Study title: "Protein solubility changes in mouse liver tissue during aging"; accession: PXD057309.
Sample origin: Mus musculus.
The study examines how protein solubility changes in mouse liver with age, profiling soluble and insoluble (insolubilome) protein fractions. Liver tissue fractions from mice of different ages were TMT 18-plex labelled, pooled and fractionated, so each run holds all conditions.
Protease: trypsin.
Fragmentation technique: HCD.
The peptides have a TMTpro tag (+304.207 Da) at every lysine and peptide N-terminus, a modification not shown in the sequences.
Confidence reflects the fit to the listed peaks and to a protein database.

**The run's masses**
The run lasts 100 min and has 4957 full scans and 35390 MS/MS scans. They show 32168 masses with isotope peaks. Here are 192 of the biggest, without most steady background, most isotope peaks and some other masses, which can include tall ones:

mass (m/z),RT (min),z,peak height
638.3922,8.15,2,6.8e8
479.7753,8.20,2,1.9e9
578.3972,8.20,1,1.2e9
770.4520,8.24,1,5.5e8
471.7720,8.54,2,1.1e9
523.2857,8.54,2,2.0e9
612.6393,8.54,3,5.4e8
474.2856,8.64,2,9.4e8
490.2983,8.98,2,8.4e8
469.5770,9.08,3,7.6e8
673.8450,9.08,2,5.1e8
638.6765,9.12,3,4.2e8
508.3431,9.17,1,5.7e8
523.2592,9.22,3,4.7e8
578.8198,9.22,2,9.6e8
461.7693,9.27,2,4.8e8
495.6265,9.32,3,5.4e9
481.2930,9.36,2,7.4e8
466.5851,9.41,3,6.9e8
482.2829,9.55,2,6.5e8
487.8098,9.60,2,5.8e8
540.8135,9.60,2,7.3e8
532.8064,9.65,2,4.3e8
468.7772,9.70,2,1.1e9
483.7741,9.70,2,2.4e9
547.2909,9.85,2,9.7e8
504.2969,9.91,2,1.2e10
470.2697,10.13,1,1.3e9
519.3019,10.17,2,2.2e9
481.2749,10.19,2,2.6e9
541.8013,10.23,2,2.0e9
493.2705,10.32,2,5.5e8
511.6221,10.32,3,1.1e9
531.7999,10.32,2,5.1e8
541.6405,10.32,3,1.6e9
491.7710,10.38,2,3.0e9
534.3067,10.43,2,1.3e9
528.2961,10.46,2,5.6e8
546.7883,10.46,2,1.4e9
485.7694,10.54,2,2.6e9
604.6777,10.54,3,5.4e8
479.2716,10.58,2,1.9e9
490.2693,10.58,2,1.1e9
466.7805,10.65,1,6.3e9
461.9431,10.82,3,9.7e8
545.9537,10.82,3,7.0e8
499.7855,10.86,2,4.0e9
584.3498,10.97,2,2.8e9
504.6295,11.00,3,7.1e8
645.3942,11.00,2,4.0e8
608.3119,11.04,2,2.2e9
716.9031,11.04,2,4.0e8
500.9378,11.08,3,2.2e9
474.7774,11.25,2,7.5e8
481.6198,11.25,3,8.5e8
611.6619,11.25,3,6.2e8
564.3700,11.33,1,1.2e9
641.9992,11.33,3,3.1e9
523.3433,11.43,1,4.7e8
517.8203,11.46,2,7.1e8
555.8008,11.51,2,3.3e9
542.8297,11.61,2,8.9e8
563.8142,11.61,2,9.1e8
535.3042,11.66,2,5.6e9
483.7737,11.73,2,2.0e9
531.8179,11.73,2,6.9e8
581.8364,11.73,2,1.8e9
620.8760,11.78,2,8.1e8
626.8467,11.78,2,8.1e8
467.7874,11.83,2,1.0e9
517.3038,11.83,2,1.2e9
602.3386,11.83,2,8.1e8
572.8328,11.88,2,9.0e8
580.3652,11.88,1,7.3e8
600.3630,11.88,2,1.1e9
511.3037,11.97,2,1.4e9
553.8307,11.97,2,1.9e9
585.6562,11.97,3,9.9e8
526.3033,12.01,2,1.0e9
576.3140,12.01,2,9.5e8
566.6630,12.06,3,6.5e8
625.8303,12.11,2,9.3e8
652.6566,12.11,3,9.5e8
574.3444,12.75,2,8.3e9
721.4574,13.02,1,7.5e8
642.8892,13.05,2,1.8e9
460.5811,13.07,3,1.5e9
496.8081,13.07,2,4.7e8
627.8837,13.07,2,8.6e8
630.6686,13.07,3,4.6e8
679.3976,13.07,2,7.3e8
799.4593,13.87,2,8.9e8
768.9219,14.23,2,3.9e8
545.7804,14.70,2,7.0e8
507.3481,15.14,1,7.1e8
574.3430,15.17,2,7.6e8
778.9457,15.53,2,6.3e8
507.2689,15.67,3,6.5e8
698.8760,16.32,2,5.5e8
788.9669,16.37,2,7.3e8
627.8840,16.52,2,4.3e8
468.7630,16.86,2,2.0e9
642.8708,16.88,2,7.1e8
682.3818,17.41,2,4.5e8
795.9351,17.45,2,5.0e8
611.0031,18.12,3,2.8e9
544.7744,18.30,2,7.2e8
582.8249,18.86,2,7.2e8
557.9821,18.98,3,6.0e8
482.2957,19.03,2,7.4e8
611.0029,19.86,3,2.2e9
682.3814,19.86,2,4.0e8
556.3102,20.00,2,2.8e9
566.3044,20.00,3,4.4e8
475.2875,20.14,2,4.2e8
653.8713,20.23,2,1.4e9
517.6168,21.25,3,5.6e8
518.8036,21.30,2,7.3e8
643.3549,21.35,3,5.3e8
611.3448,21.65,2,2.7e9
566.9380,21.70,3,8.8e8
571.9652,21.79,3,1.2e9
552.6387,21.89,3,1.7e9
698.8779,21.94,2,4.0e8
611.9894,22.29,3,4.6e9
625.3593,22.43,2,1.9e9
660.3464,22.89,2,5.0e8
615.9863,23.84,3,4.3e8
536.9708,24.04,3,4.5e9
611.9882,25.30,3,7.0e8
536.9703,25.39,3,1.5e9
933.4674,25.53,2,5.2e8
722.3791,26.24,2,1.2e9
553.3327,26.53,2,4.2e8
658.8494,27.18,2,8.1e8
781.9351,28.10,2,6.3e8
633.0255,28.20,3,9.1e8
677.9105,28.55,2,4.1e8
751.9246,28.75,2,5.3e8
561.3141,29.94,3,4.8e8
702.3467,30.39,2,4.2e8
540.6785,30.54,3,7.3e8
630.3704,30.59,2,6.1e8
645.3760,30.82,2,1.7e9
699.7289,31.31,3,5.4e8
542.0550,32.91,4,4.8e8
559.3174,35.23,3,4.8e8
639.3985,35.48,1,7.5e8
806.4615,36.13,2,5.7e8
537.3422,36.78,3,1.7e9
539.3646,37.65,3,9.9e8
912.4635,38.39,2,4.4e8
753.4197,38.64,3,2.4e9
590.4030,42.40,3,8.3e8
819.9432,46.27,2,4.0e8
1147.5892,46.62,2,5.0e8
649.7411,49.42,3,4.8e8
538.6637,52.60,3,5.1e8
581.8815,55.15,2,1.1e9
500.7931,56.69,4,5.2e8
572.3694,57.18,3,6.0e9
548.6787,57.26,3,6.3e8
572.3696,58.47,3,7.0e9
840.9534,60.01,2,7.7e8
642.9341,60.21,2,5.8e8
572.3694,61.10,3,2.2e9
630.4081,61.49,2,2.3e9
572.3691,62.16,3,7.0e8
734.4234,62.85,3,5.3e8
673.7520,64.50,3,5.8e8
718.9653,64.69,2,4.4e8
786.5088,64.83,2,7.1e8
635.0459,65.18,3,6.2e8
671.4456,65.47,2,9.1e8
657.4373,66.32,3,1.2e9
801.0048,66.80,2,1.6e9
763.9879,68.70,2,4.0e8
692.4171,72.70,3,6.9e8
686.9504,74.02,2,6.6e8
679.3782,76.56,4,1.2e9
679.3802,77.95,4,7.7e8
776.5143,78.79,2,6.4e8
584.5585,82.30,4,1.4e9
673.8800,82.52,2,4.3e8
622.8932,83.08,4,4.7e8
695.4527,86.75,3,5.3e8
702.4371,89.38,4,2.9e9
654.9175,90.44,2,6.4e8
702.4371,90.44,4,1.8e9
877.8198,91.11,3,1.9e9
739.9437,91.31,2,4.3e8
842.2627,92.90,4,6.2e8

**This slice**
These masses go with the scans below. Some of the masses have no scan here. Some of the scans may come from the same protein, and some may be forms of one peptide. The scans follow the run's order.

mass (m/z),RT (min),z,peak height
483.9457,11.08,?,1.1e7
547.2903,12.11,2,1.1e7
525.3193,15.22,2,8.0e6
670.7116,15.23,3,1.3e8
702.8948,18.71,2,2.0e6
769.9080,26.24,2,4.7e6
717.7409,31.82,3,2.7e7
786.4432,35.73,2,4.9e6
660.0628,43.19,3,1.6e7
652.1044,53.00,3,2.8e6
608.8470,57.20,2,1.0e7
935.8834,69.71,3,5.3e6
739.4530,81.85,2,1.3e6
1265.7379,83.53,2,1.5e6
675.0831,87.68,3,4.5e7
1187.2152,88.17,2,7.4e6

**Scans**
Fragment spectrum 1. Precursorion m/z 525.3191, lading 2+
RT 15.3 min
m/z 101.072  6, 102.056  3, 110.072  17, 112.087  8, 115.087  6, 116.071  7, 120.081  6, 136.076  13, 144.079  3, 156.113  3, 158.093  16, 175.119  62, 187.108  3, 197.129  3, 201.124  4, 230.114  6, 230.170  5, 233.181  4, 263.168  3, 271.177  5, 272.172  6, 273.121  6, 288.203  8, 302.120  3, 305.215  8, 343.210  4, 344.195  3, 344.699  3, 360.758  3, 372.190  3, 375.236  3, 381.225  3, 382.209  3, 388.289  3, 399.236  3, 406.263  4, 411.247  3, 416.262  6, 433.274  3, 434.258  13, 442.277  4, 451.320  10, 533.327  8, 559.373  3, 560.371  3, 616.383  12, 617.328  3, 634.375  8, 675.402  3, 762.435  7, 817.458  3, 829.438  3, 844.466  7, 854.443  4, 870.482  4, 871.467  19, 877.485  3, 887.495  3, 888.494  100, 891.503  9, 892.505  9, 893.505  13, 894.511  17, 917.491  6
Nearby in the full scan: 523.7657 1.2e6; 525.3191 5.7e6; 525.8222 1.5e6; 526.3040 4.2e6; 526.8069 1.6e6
Peptide call: EVTGALR
Reliability: very likely
Lower-ranked matches: -
From: Olfactory receptor MOR283-7 (Or2ag19, Q9EPF5)
Assignments: 175.119 (y(1)+) | 288.203 (y(2)+) | 416.262 (y(4)+) | 616.383 (y(6)+) | 434.258 (b(1)+) | 533.327 (b(2)+) | 634.375 (b(3)+) | 762.435 (b(5)+) | 158.093 (y(1)-NH3+) | 271.177 (y(2)-NH3+) | 399.236 (y(4)-NH3+) | 406.263 (a(1)+) | 230.114 (internal-TGA) | 102.056 (immonium E) | 112.087 (immonium R-NH3) | 305.215 (cleaved tag)

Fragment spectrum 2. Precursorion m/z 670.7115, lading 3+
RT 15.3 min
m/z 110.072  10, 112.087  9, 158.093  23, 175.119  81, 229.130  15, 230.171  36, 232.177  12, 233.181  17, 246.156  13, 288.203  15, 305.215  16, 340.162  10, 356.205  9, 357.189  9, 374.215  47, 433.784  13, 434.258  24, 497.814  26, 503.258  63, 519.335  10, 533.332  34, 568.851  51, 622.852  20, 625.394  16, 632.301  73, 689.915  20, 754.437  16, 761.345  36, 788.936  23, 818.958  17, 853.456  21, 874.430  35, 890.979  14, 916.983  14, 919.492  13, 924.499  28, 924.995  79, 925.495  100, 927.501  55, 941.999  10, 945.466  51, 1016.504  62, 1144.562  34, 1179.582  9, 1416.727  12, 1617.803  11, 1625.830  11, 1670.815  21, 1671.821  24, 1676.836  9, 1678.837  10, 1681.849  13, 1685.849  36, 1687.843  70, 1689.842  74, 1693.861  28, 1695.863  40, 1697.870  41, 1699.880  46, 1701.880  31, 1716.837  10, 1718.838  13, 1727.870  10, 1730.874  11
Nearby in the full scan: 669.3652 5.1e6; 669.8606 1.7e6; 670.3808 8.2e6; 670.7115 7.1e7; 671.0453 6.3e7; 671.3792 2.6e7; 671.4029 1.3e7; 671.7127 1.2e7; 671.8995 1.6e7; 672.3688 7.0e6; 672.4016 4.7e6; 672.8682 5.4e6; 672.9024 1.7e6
Peptide call: EKQAALEEEQAR
Reliability: near certain
Lower-ranked matches: -
From: Phosphatidylinositol-binding clathrin assembly protein (Picalm, Q7M6Y3)
Assignments: 175.119 (y(1)+) | 246.156 (y(2)+) | 374.215 (y(3)+) | 503.258 (y(4)+) | 632.301 (y(5)+) | 761.345 (y(6)+) | 874.430 (y(7)+) | 945.466 (y(8)+) | 1016.504 (y(9)+) | 1144.562 (y(10)+) | 788.936 (y(11)++) | 434.258 (b(1)+) | 433.784 (b(2)++) | 497.814 (b(3)++) | 533.332 (b(4)++) | 568.851 (b(5)++) | 625.394 (b(6)++) | 689.915 (b(7)++) | 754.437 (b(8)++) | 818.958 (b(9)++) | 158.093 (y(1)-NH3+) | 229.130 (y(2)-NH3+) | 356.205 (y(3)-H2O+) | 357.189 (y(3)-NH3+) | 112.087 (immonium R-NH3) | 305.215 (cleaved tag)

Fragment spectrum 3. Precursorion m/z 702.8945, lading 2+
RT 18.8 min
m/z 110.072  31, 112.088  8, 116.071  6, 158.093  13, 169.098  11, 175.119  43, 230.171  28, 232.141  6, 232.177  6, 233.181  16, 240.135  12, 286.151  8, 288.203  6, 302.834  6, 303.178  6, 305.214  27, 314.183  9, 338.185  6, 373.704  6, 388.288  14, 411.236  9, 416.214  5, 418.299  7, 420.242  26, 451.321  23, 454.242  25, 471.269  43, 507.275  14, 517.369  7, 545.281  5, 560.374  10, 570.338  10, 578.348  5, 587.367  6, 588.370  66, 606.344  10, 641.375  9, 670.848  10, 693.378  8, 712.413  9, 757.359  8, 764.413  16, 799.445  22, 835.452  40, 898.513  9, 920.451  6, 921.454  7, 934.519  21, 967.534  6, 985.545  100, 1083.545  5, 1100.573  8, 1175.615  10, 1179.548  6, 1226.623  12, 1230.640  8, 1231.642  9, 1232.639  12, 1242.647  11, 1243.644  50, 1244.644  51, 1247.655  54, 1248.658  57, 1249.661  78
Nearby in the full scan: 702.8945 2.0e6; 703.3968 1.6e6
Peptide call: DSVSAAVPAAGR
Reliability: near certain
Lower-ranked matches: -
From: Rho GTPase-activating protein 17 (Arhgap17, Q3UIA2)
Assignments: 175.119 (y(1)+) | 232.141 (y(2)+) | 303.178 (y(3)+) | 471.269 (y(5)+) | 570.338 (y(6)+) | 641.375 (y(7)+) | 712.413 (y(8)+) | 799.445 (y(9)+) | 898.513 (y(10)+) | 985.545 (y(11)+) | 420.242 (b(1)+) | 507.275 (b(2)+) | 606.344 (b(3)+) | 693.378 (b(4)+) | 764.413 (b(5)+) | 835.452 (b(6)+) | 934.519 (b(7)+) | 158.093 (y(1)-NH3+) | 286.151 (y(3)-NH3+) | 454.242 (y(5)-NH3+) | 967.534 (y(11)-H2O+) | 578.348 (a(3)+) | 240.135 (internal-PAA) | 112.088 (immonium R-NH3) | 305.214 (cleaved tag)

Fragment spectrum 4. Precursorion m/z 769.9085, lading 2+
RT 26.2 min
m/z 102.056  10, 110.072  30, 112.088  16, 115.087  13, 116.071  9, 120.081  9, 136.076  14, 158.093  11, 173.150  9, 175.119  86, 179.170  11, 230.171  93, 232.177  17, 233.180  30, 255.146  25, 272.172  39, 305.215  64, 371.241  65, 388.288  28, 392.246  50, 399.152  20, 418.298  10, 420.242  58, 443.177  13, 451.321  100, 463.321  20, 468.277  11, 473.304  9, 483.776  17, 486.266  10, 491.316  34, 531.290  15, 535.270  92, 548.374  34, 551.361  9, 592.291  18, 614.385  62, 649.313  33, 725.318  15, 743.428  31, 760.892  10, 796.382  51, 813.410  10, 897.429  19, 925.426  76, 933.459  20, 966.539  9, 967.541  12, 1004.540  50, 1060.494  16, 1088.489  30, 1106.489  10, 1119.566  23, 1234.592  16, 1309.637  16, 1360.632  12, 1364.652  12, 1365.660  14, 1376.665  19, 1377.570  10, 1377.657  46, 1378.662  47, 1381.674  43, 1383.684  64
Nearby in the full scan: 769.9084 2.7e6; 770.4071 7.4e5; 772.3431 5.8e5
Peptide call: DDGGFEYK
Reliability: near certain
Lower-ranked matches: -
From: Coatomer subunit gamma-2 (Copg2, Q9QXK3)
Assignments: 451.321 (y(1)+) | 614.385 (y(2)+) | 743.428 (y(3)+) | 1004.540 (y(6)+) | 1119.566 (y(7)+) | 420.242 (b(1)+) | 535.270 (b(2)+) | 592.291 (b(3)+) | 649.313 (b(4)+) | 796.382 (b(5)+) | 925.426 (b(6)+) | 1088.489 (b(7)+) | 392.246 (a(1)+) | 897.429 (a(6)+) | 1060.494 (a(7)+) | 102.056 (immonium E) | 120.081 (immonium F) | 136.076 (immonium Y) | 305.215 (cleaved tag)

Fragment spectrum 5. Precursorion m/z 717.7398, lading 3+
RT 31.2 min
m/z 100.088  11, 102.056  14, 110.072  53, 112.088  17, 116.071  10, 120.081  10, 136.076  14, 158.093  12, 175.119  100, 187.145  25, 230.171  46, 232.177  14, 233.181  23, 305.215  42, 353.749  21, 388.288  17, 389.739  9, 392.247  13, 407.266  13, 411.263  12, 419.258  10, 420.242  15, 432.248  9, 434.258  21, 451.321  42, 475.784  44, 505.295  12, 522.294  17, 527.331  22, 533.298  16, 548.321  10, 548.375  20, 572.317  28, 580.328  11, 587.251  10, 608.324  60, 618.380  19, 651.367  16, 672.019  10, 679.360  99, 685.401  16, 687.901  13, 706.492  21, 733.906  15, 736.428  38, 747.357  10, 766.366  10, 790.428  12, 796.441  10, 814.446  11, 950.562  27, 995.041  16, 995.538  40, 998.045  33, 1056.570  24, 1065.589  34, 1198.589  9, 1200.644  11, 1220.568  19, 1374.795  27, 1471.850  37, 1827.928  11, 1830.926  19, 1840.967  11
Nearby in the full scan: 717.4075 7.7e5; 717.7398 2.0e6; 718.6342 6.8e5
Peptide call: NEKDLEEIPSNVR
Reliability: near certain
Lower-ranked matches: -
From: Lon protease homolog 2, peroxisomal (Lonp2, Q9DBN5)
Assignments: 175.119 (y(1)+) | 572.317 (y(5)+) | 685.401 (y(6)+) | 814.446 (y(7)+) | 1056.570 (y(9)+) | 419.258 (b(1)+) | 548.321 (b(4)++) | 733.906 (b(7)++) | 158.093 (y(1)-NH3+) | 796.441 (y(7)-H2O+) | 102.056 (immonium E) | 112.088 (immonium R-NH3) | 305.215 (cleaved tag)

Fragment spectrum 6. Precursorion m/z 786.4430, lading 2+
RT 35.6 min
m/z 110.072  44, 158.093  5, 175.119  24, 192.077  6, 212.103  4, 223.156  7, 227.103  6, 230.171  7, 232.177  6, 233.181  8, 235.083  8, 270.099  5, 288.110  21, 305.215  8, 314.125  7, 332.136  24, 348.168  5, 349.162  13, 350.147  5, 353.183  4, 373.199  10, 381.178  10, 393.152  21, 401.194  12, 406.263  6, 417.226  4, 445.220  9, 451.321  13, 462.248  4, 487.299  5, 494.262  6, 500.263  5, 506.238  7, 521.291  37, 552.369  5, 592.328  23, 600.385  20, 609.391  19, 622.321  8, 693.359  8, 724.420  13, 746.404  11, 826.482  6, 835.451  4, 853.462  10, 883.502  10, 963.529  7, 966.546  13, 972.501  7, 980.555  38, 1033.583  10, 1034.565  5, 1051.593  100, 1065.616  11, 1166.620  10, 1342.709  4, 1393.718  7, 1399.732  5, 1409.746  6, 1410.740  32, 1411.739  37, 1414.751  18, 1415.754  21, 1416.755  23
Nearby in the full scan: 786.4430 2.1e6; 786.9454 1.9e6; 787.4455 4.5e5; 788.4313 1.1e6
Peptide call: TDAPGPELQALR
Reliability: near certain
Lower-ranked matches: -
From: Nuclear mitotic apparatus protein 1 (Numa1, E9Q7G0)
Assignments: 175.119 (y(1)+) | 487.299 (y(4)+) | 600.385 (y(5)+) | 826.482 (y(7)+) | 883.502 (y(8)+) | 980.555 (y(9)+) | 1051.593 (y(10)+) | 1166.620 (y(11)+) | 406.263 (b(1)+) | 521.291 (b(2)+) | 592.328 (b(3)+) | 746.404 (b(5)+) | 972.501 (b(7)+) | 158.093 (y(1)-NH3+) | 963.529 (y(9)-NH3+) | 1033.583 (y(10)-H2O+) | 1034.565 (y(10)-NH3+) | 381.178 (internal-PGPE) | 494.262 (internal-PGPEL) | 622.321 (internal-PGPELQ) | 305.215 (cleaved tag)

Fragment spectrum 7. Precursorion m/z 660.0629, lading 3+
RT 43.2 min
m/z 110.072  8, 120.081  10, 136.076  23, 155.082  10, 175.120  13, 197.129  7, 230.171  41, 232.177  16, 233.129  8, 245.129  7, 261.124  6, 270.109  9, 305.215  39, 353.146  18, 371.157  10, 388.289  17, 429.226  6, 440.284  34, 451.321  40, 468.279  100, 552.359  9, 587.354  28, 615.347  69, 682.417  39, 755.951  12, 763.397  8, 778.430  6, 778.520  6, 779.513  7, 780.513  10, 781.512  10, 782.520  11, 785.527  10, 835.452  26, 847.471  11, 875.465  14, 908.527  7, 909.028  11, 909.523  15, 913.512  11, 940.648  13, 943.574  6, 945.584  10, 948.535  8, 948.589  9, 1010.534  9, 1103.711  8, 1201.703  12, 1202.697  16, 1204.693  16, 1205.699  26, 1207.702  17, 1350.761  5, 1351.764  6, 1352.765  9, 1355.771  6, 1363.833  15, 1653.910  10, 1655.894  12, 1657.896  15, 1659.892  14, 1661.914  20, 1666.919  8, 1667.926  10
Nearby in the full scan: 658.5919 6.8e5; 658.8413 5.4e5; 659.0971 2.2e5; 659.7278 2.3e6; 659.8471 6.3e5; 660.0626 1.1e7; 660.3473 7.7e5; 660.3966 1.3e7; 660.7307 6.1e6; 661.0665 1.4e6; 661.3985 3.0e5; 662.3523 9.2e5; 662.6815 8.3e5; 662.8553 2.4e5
Peptide call: YFPYYGKK
Reliability: near certain
Lower-ranked matches: -
From: Sodium/potassium-transporting ATPase subunit beta-2 (Atp1b2, P14231) (or a close relative)
Assignments: 451.321 (y(1)+) | 940.648 (y(3)+) | 1103.711 (y(4)+) | 552.359 (y(4)++) | 1363.833 (y(6)+) | 682.417 (y(6)++) | 755.951 (y(7)++) | 468.279 (b(1)+) | 615.347 (b(2)+) | 875.465 (b(4)+) | 440.284 (a(1)+) | 587.354 (a(2)+) | 847.471 (a(4)+) | 233.129 (internal-PY-CO) | 245.129 (internal-FP) | 261.124 (internal-PY) | 913.512 (internal-PYYGK) | 120.081 (immonium F) | 136.076 (immonium Y) | 305.215 (cleaved tag)

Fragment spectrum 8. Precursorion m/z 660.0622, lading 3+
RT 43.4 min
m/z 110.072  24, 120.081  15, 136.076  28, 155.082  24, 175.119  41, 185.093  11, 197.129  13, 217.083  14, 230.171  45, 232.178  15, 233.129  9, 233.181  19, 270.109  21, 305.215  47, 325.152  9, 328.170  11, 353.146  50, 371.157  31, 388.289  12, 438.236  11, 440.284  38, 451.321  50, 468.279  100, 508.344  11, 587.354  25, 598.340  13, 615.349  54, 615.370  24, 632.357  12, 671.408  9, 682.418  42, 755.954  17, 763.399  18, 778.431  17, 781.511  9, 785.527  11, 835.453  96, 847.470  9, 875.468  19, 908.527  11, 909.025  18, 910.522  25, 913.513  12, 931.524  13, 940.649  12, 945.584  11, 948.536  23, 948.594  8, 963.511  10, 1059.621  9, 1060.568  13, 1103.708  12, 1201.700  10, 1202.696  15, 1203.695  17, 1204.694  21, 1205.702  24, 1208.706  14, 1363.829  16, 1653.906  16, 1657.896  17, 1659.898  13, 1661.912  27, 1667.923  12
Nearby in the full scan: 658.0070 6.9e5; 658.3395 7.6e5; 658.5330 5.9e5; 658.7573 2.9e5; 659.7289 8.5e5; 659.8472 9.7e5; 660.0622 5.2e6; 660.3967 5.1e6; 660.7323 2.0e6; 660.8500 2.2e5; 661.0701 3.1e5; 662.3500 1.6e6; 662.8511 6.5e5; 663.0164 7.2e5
The same precursor as scan 7 and at about the same time. The peaks in common include scan 7's b(2)+, b(4)+, y(1)+, y(3)+, y(4)+, y(6)+, y(6)++ and y(7)++.
Peptide call: YFPYYGKK
Reliability: near certain
Lower-ranked matches: -
From: Sodium/potassium-transporting ATPase subunit beta-2 (Atp1b2, P14231) (or a close relative)
Assignments: 451.321 (y(1)+) | 940.649 (y(3)+) | 1103.708 (y(4)+) | 1363.829 (y(6)+) | 682.418 (y(6)++) | 755.954 (y(7)++) | 468.279 (b(1)+) | 615.349 (b(2)+) | 875.468 (b(4)+) | 440.284 (a(1)+) | 587.354 (a(2)+) | 847.470 (a(4)+) | 913.513 (internal-PYYGK) | 120.081 (immonium F) | 136.076 (immonium Y) | 305.215 (cleaved tag)

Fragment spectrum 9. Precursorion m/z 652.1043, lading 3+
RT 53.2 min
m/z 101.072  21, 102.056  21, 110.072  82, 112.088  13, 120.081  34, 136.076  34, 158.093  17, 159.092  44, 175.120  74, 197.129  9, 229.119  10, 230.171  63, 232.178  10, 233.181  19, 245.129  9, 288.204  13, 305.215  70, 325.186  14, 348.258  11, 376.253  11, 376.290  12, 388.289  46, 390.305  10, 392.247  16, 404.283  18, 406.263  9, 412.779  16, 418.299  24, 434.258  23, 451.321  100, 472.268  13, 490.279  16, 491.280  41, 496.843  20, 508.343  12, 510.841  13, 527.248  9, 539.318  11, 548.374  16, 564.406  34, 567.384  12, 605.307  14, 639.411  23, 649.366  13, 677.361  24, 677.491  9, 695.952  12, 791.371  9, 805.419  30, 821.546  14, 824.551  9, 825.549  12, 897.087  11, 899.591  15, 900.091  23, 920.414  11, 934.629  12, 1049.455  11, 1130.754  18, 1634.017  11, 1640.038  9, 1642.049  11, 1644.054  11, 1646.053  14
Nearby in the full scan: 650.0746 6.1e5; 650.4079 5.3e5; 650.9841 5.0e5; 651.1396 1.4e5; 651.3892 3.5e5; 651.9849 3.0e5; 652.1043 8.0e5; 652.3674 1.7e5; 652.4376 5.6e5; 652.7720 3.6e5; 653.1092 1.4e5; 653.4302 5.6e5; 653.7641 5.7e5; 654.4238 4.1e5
Peptide call: SKPVLGSIIK
Reliability: near certain
Lower-ranked matches: -
From: Phenylalanine-4-hydroxylase (Pah, P16331)
Assignments: 451.321 (y(1)+) | 564.406 (y(2)+) | 677.491 (y(3)+) | 821.546 (y(5)+) | 934.629 (y(6)+) | 1130.754 (y(8)+) | 392.247 (b(1)+) | 824.551 (b(2)+) | 412.779 (b(2)++) | 510.841 (b(4)++) | 567.384 (b(5)++) | 639.411 (b(7)++) | 695.952 (b(8)++) | 508.343 (y(7)-H2O++) | 305.215 (cleaved tag)

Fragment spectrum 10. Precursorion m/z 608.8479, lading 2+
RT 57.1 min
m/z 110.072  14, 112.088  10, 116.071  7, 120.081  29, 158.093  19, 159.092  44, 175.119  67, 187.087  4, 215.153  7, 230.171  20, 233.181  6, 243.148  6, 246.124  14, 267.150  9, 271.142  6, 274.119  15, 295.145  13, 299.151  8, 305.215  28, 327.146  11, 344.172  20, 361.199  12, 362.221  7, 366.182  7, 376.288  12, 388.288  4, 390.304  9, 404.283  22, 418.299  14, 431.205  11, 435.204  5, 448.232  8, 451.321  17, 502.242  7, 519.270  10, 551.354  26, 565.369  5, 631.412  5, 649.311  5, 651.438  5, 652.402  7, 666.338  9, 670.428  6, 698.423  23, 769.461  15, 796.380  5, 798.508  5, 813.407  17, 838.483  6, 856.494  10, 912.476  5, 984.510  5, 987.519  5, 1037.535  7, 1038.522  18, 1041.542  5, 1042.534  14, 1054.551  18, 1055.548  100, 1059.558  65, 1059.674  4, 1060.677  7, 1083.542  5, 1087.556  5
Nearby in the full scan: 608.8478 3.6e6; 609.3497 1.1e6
Peptide call: VFFASWR
Reliability: near certain
Lower-ranked matches: -
From: Eosinophil peroxidase (Epx, P49290) (or a close relative)
Assignments: 175.119 (y(1)+) | 361.199 (y(2)+) | 448.232 (y(3)+) | 519.270 (y(4)+) | 666.338 (y(5)+) | 813.407 (y(6)+) | 404.283 (b(1)+) | 551.354 (b(2)+) | 698.423 (b(3)+) | 769.461 (b(4)+) | 856.494 (b(5)+) | 158.093 (y(1)-NH3+) | 344.172 (y(2)-NH3+) | 431.205 (y(3)-NH3+) | 502.242 (y(4)-NH3+) | 649.311 (y(5)-NH3+) | 796.380 (y(6)-NH3+) | 838.483 (b(5)-H2O+) | 376.288 (a(1)+) | 670.428 (a(3)+) | 246.124 (internal-SW-CO) | 267.150 (internal-FF-CO) | 274.119 (internal-SW) | 295.145 (internal-FF) | 366.182 (internal-FFA) | 112.088 (immonium R-NH3) | 120.081 (immonium F) | 159.092 (immonium W) | 305.215 (cleaved tag)

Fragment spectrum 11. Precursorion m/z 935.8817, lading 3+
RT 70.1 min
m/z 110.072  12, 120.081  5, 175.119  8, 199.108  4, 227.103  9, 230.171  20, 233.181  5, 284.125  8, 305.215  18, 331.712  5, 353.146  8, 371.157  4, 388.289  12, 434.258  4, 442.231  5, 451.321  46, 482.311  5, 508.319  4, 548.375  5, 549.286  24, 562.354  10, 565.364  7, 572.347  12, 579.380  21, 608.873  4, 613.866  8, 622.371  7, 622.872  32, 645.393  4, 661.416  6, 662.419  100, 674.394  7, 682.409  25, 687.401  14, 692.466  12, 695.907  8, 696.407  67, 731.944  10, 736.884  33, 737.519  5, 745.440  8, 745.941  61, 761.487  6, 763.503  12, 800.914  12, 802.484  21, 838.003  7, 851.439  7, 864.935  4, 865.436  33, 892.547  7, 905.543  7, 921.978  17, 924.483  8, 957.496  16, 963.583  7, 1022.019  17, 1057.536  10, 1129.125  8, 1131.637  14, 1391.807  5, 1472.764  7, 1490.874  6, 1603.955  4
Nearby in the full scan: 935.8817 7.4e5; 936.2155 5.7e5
Peptide call: KFMQTFVLAPEGSVPNK
Reliability: near certain
Lower-ranked matches: -
From: Ras GTPase-activating protein-binding protein 2 (G3bp2, P97379)
Assignments: 451.321 (y(1)+) | 565.364 (y(2)+) | 662.419 (y(3)+) | 331.712 (y(3)++) | 761.487 (y(4)+) | 905.543 (y(6)+) | 1131.637 (y(8)+) | 737.519 (b(1)+) | 508.319 (b(3)++) | 572.347 (b(4)++) | 622.872 (b(5)++) | 1391.807 (b(6)+) | 696.407 (b(6)++) | 1490.874 (b(7)+) | 745.941 (b(7)++) | 1603.955 (b(8)+) | 802.484 (b(8)++) | 838.003 (b(9)++) | 645.393 (y(3)-NH3+) | 613.866 (b(5)-H2O++) | 687.401 (b(6)-H2O++) | 199.108 (internal-PE-CO) | 227.103 (internal-PE) | 284.125 (internal-PEG) | 371.157 (internal-PEGS) | 120.081 (immonium F) | 305.215 (cleaved tag)

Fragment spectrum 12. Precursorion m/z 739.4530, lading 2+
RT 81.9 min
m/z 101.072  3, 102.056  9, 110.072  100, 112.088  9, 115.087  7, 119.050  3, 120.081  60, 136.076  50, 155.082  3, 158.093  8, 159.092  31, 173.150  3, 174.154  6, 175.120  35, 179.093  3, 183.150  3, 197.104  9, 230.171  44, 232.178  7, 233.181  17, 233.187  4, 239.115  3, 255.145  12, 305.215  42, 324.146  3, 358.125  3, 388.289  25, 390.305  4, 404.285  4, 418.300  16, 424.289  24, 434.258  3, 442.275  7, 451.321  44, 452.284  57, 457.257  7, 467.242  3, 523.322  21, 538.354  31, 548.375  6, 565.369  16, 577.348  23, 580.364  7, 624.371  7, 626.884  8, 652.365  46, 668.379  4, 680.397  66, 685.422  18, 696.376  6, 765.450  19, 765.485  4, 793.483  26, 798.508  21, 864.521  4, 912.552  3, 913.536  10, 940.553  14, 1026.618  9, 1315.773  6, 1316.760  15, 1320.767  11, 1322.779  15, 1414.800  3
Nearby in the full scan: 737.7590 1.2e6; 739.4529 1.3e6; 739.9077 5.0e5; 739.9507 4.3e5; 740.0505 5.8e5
Peptide call: FLDLFSK
Reliability: near certain
Lower-ranked matches: -
From: Serine-protein kinase ATM (Atm, Q62388)
Assignments: 451.321 (y(1)+) | 538.354 (y(2)+) | 685.422 (y(3)+) | 798.508 (y(4)+) | 913.536 (y(5)+) | 1026.618 (y(6)+) | 452.284 (b(1)+) | 565.369 (b(2)+) | 680.397 (b(3)+) | 793.483 (b(4)+) | 940.553 (b(5)+) | 424.289 (a(1)+) | 765.485 (a(4)+) | 912.552 (a(5)+) | 120.081 (immonium F) | 305.215 (cleaved tag)

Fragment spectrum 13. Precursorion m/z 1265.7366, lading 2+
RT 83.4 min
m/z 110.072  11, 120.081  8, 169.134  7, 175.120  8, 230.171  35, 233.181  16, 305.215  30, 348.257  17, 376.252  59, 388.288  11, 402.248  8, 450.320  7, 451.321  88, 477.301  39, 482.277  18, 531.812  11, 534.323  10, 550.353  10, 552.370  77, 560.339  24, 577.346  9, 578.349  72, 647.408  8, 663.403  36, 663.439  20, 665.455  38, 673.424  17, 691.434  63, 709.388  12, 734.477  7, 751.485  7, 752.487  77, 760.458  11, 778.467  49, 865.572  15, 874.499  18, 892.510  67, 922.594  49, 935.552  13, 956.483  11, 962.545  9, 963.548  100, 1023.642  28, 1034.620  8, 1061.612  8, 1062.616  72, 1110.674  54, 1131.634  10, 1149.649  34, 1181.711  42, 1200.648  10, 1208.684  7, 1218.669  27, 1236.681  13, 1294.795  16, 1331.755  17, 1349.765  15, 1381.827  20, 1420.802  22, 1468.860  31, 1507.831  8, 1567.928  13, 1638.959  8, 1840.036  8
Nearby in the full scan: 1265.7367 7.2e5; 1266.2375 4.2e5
Peptide call: ATTLSNAVSSLASTGLSLTK
Reliability: near certain
Lower-ranked matches: -
From: Phosphatidylinositol-binding clathrin assembly protein (Picalm, Q7M6Y3)
Assignments: 451.321 (y(1)+) | 552.370 (y(2)+) | 665.455 (y(3)+) | 752.487 (y(4)+) | 865.572 (y(5)+) | 922.594 (y(6)+) | 1023.642 (y(7)+) | 1110.674 (y(8)+) | 1181.711 (y(9)+) | 1294.795 (y(10)+) | 1381.827 (y(11)+) | 1468.860 (y(12)+) | 1567.928 (y(13)+) | 1638.959 (y(14)+) | 1840.036 (y(16)+) | 376.252 (b(1)+) | 477.301 (b(2)+) | 578.349 (b(3)+) | 691.434 (b(4)+) | 778.467 (b(5)+) | 892.510 (b(6)+) | 963.548 (b(7)+) | 1062.616 (b(8)+) | 1149.649 (b(9)+) | 1236.681 (b(10)+) | 1349.765 (b(11)+) | 1420.802 (b(12)+) | 1507.831 (b(13)+) | 734.477 (y(4)-H2O+) | 560.339 (b(3)-H2O+) | 673.424 (b(4)-H2O+) | 760.458 (b(5)-H2O+) | 874.499 (b(6)-H2O+) | 1131.634 (b(9)-H2O+) | 1218.669 (b(10)-H2O+) | 1331.755 (b(11)-H2O+) | 348.257 (a(1)+) | 550.353 (a(3)+) | 663.439 (a(4)+) | 935.552 (a(7)+) | 1034.620 (a(8)+) | 1208.684 (a(10)+) | 305.215 (cleaved tag)

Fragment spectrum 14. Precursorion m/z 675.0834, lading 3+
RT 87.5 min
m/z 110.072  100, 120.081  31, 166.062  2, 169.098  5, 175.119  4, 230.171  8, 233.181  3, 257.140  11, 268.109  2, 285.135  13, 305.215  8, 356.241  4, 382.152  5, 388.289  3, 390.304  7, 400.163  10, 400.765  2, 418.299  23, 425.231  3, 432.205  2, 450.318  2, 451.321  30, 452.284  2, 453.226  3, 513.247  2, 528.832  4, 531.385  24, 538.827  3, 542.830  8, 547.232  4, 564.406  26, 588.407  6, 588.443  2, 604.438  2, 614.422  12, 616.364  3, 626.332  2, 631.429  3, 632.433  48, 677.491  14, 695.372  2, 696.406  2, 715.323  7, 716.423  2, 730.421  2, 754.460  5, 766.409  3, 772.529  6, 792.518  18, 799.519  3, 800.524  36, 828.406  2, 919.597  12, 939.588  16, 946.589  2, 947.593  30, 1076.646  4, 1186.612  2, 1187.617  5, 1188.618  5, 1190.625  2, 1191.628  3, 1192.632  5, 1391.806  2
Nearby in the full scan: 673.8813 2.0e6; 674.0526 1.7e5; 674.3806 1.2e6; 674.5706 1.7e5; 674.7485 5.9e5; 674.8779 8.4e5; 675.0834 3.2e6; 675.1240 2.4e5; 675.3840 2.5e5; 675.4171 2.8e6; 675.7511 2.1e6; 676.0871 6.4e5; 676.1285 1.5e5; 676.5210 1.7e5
Peptide call: LLTPAFHFDILK
Reliability: near certain
Lower-ranked matches: -
From: Cytochrome P450 CYP4F16 (Cyp4f16, Q99N17)
Assignments: 451.321 (y(1)+) | 564.406 (y(2)+) | 677.491 (y(3)+) | 792.518 (y(4)+) | 939.588 (y(5)+) | 1076.646 (y(6)+) | 538.827 (y(6)++) | 1391.806 (y(9)+) | 696.406 (y(9)++) | 418.299 (b(1)+) | 531.385 (b(2)+) | 632.433 (b(3)+) | 800.524 (b(5)+) | 947.593 (b(6)+) | 542.830 (b(7)++) | 616.364 (b(8)++) | 730.421 (b(10)++) | 614.422 (b(3)-H2O+) | 390.304 (a(1)+) | 604.438 (a(3)+) | 772.529 (a(5)+) | 919.597 (a(6)+) | 169.098 (internal-PA) | 257.140 (internal-FH-CO) | 285.135 (internal-FH) | 400.163 (internal-HFD) | 432.205 (internal-FHF) | 453.226 (internal-PAFH) | 513.247 (internal-HFDI) | 547.232 (internal-FHFD) | 715.323 (internal-PAFHFD) | 110.072 (immonium H) | 120.081 (immonium F) | 305.215 (cleaved tag)

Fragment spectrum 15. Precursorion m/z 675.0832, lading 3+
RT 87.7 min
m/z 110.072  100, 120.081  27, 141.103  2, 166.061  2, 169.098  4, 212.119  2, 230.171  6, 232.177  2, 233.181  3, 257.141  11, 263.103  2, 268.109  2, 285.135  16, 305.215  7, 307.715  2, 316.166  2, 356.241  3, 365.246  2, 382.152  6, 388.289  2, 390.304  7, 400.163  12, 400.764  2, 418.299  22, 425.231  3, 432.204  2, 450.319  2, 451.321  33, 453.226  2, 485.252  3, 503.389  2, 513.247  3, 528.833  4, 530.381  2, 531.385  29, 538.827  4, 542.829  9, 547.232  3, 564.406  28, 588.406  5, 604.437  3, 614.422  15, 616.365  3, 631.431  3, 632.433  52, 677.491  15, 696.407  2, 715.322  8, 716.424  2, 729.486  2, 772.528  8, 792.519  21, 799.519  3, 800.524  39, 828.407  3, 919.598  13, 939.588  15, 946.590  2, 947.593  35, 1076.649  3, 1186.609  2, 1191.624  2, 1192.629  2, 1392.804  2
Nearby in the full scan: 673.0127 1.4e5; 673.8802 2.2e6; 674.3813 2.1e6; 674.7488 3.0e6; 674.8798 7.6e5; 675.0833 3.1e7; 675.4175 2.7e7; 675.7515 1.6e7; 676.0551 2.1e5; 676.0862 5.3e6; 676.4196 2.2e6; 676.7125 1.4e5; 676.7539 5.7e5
The same precursor as scan 14 and at about the same time. Recurring here: scan 14's y(1)+, y(2)+, y(3)+, y(4)+, y(5)+, y(6)+, y(6)++ and y(9)++.
Peptide call: LLTPAFHFDILK
Reliability: near certain
Lower-ranked matches: -
From: Cytochrome P450 CYP4F16 (Cyp4f16, Q99N17)
Assignments: 451.321 (y(1)+) | 564.406 (y(2)+) | 677.491 (y(3)+) | 792.519 (y(4)+) | 939.588 (y(5)+) | 1076.649 (y(6)+) | 538.827 (y(6)++) | 696.407 (y(9)++) | 418.299 (b(1)+) | 531.385 (b(2)+) | 632.433 (b(3)+) | 729.486 (b(4)+) | 800.524 (b(5)+) | 947.593 (b(6)+) | 542.829 (b(7)++) | 616.365 (b(8)++) | 614.422 (b(3)-H2O+) | 390.304 (a(1)+) | 503.389 (a(2)+) | 604.437 (a(3)+) | 772.528 (a(5)+) | 919.598 (a(6)+) | 141.103 (internal-PA-CO) | 169.098 (internal-PA) | 257.141 (internal-FH-CO) | 263.103 (internal-FD) | 285.135 (internal-FH) | 316.166 (internal-PAF) | 400.163 (internal-HFD) | 432.204 (internal-FHF) | 453.226 (internal-PAFH) | 513.247 (internal-HFDI) | 547.232 (internal-FHFD) | 715.322 (internal-PAFHFD) | 110.072 (immonium H) | 120.081 (immonium F) | 305.215 (cleaved tag)

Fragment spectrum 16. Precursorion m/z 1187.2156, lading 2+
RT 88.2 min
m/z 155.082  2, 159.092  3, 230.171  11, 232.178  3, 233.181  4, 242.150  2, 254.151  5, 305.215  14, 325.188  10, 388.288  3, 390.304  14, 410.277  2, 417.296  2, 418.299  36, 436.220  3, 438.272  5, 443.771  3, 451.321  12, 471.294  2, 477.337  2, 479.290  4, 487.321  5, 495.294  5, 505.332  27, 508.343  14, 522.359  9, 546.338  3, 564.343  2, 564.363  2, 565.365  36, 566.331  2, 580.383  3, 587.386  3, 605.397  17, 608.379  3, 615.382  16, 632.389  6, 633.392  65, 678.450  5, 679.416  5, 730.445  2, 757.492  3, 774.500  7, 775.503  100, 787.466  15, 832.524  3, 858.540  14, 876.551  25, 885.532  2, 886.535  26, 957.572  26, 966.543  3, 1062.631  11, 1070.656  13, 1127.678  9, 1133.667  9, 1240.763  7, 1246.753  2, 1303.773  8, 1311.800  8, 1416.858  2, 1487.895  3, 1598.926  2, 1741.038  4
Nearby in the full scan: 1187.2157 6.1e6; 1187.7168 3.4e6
Peptide call: LSQPGVAIGLAWTPLGGK
Reliability: near certain
Lower-ranked matches: -
From: Lon protease homolog 2, peroxisomal (Lonp2, Q9DBN5)
Assignments: 451.321 (y(1)+) | 508.343 (y(2)+) | 565.365 (y(3)+) | 678.450 (y(4)+) | 775.503 (y(5)+) | 876.551 (y(6)+) | 1062.631 (y(7)+) | 1133.667 (y(8)+) | 1246.753 (y(9)+) | 1303.773 (y(10)+) | 1416.858 (y(11)+) | 1487.895 (y(12)+) | 1741.038 (y(15)+) | 418.299 (b(1)+) | 505.332 (b(2)+) | 633.392 (b(3)+) | 730.445 (b(4)+) | 787.466 (b(5)+) | 886.535 (b(6)+) | 957.572 (b(7)+) | 1070.656 (b(8)+) | 1127.678 (b(9)+) | 1240.763 (b(10)+) | 1311.800 (b(11)+) | 1598.926 (b(13)+) | 858.540 (y(6)-H2O+) | 487.321 (b(2)-H2O+) | 615.382 (b(3)-H2O+) | 390.304 (a(1)+) | 477.337 (a(2)+) | 605.397 (a(3)+) | 155.082 (internal-PG) | 242.150 (internal-AIG) | 254.151 (internal-PGV) | 325.188 (internal-PGVA) | 438.272 (internal-PGVAI) | 495.294 (internal-PGVAIG) | 159.092 (immonium W) | 305.215 (cleaved tag)

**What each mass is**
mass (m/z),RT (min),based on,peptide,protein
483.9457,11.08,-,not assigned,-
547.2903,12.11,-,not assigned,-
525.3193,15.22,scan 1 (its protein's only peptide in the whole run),EVTGALR,Or2ag19 (rests on one peptide)
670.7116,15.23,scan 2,EKQAALEEEQAR,Picalm
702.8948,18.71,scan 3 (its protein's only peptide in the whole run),DSVSAAVPAAGR,Arhgap17 (rests on one peptide)
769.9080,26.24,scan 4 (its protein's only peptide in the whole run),DDGGFEYK,Copg2 (rests on one peptide)
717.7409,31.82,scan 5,NEKDLEEIPSNVR,Lonp2
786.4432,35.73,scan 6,TDAPGPELQALR,Numa1
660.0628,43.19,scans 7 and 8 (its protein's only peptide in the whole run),YFPYYGKK,Atp1b2 (or a close relative) (rests on one peptide)
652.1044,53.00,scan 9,SKPVLGSIIK,Pah
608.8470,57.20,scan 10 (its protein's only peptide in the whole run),VFFASWR,Epx (or a close relative) (rests on one peptide)
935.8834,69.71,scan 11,KFMQTFVLAPEGSVPNK,G3bp2
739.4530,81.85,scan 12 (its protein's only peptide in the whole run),FLDLFSK,Atm (rests on one peptide)
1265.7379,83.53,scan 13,ATTLSNAVSSLASTGLSLTK,Picalm
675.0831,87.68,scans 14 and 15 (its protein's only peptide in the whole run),LLTPAFHFDILK,Cyp4f16 (rests on one peptide)
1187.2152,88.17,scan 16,LSQPGVAIGLAWTPLGGK,Lonp2

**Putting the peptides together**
- Scans 2 and 13: 2 peptides of Phosphatidylinositol-binding clathrin assembly protein (Picalm, Q7M6Y3). These scans cover residues 299-318 and 323-334 of its 660 residues.
- Scans 5 and 16: 2 peptides of Lon protease homolog 2, peroxisomal (Lonp2, Q9DBN5). These scans cover residues 651-668 and 804-816 of its 852 residues.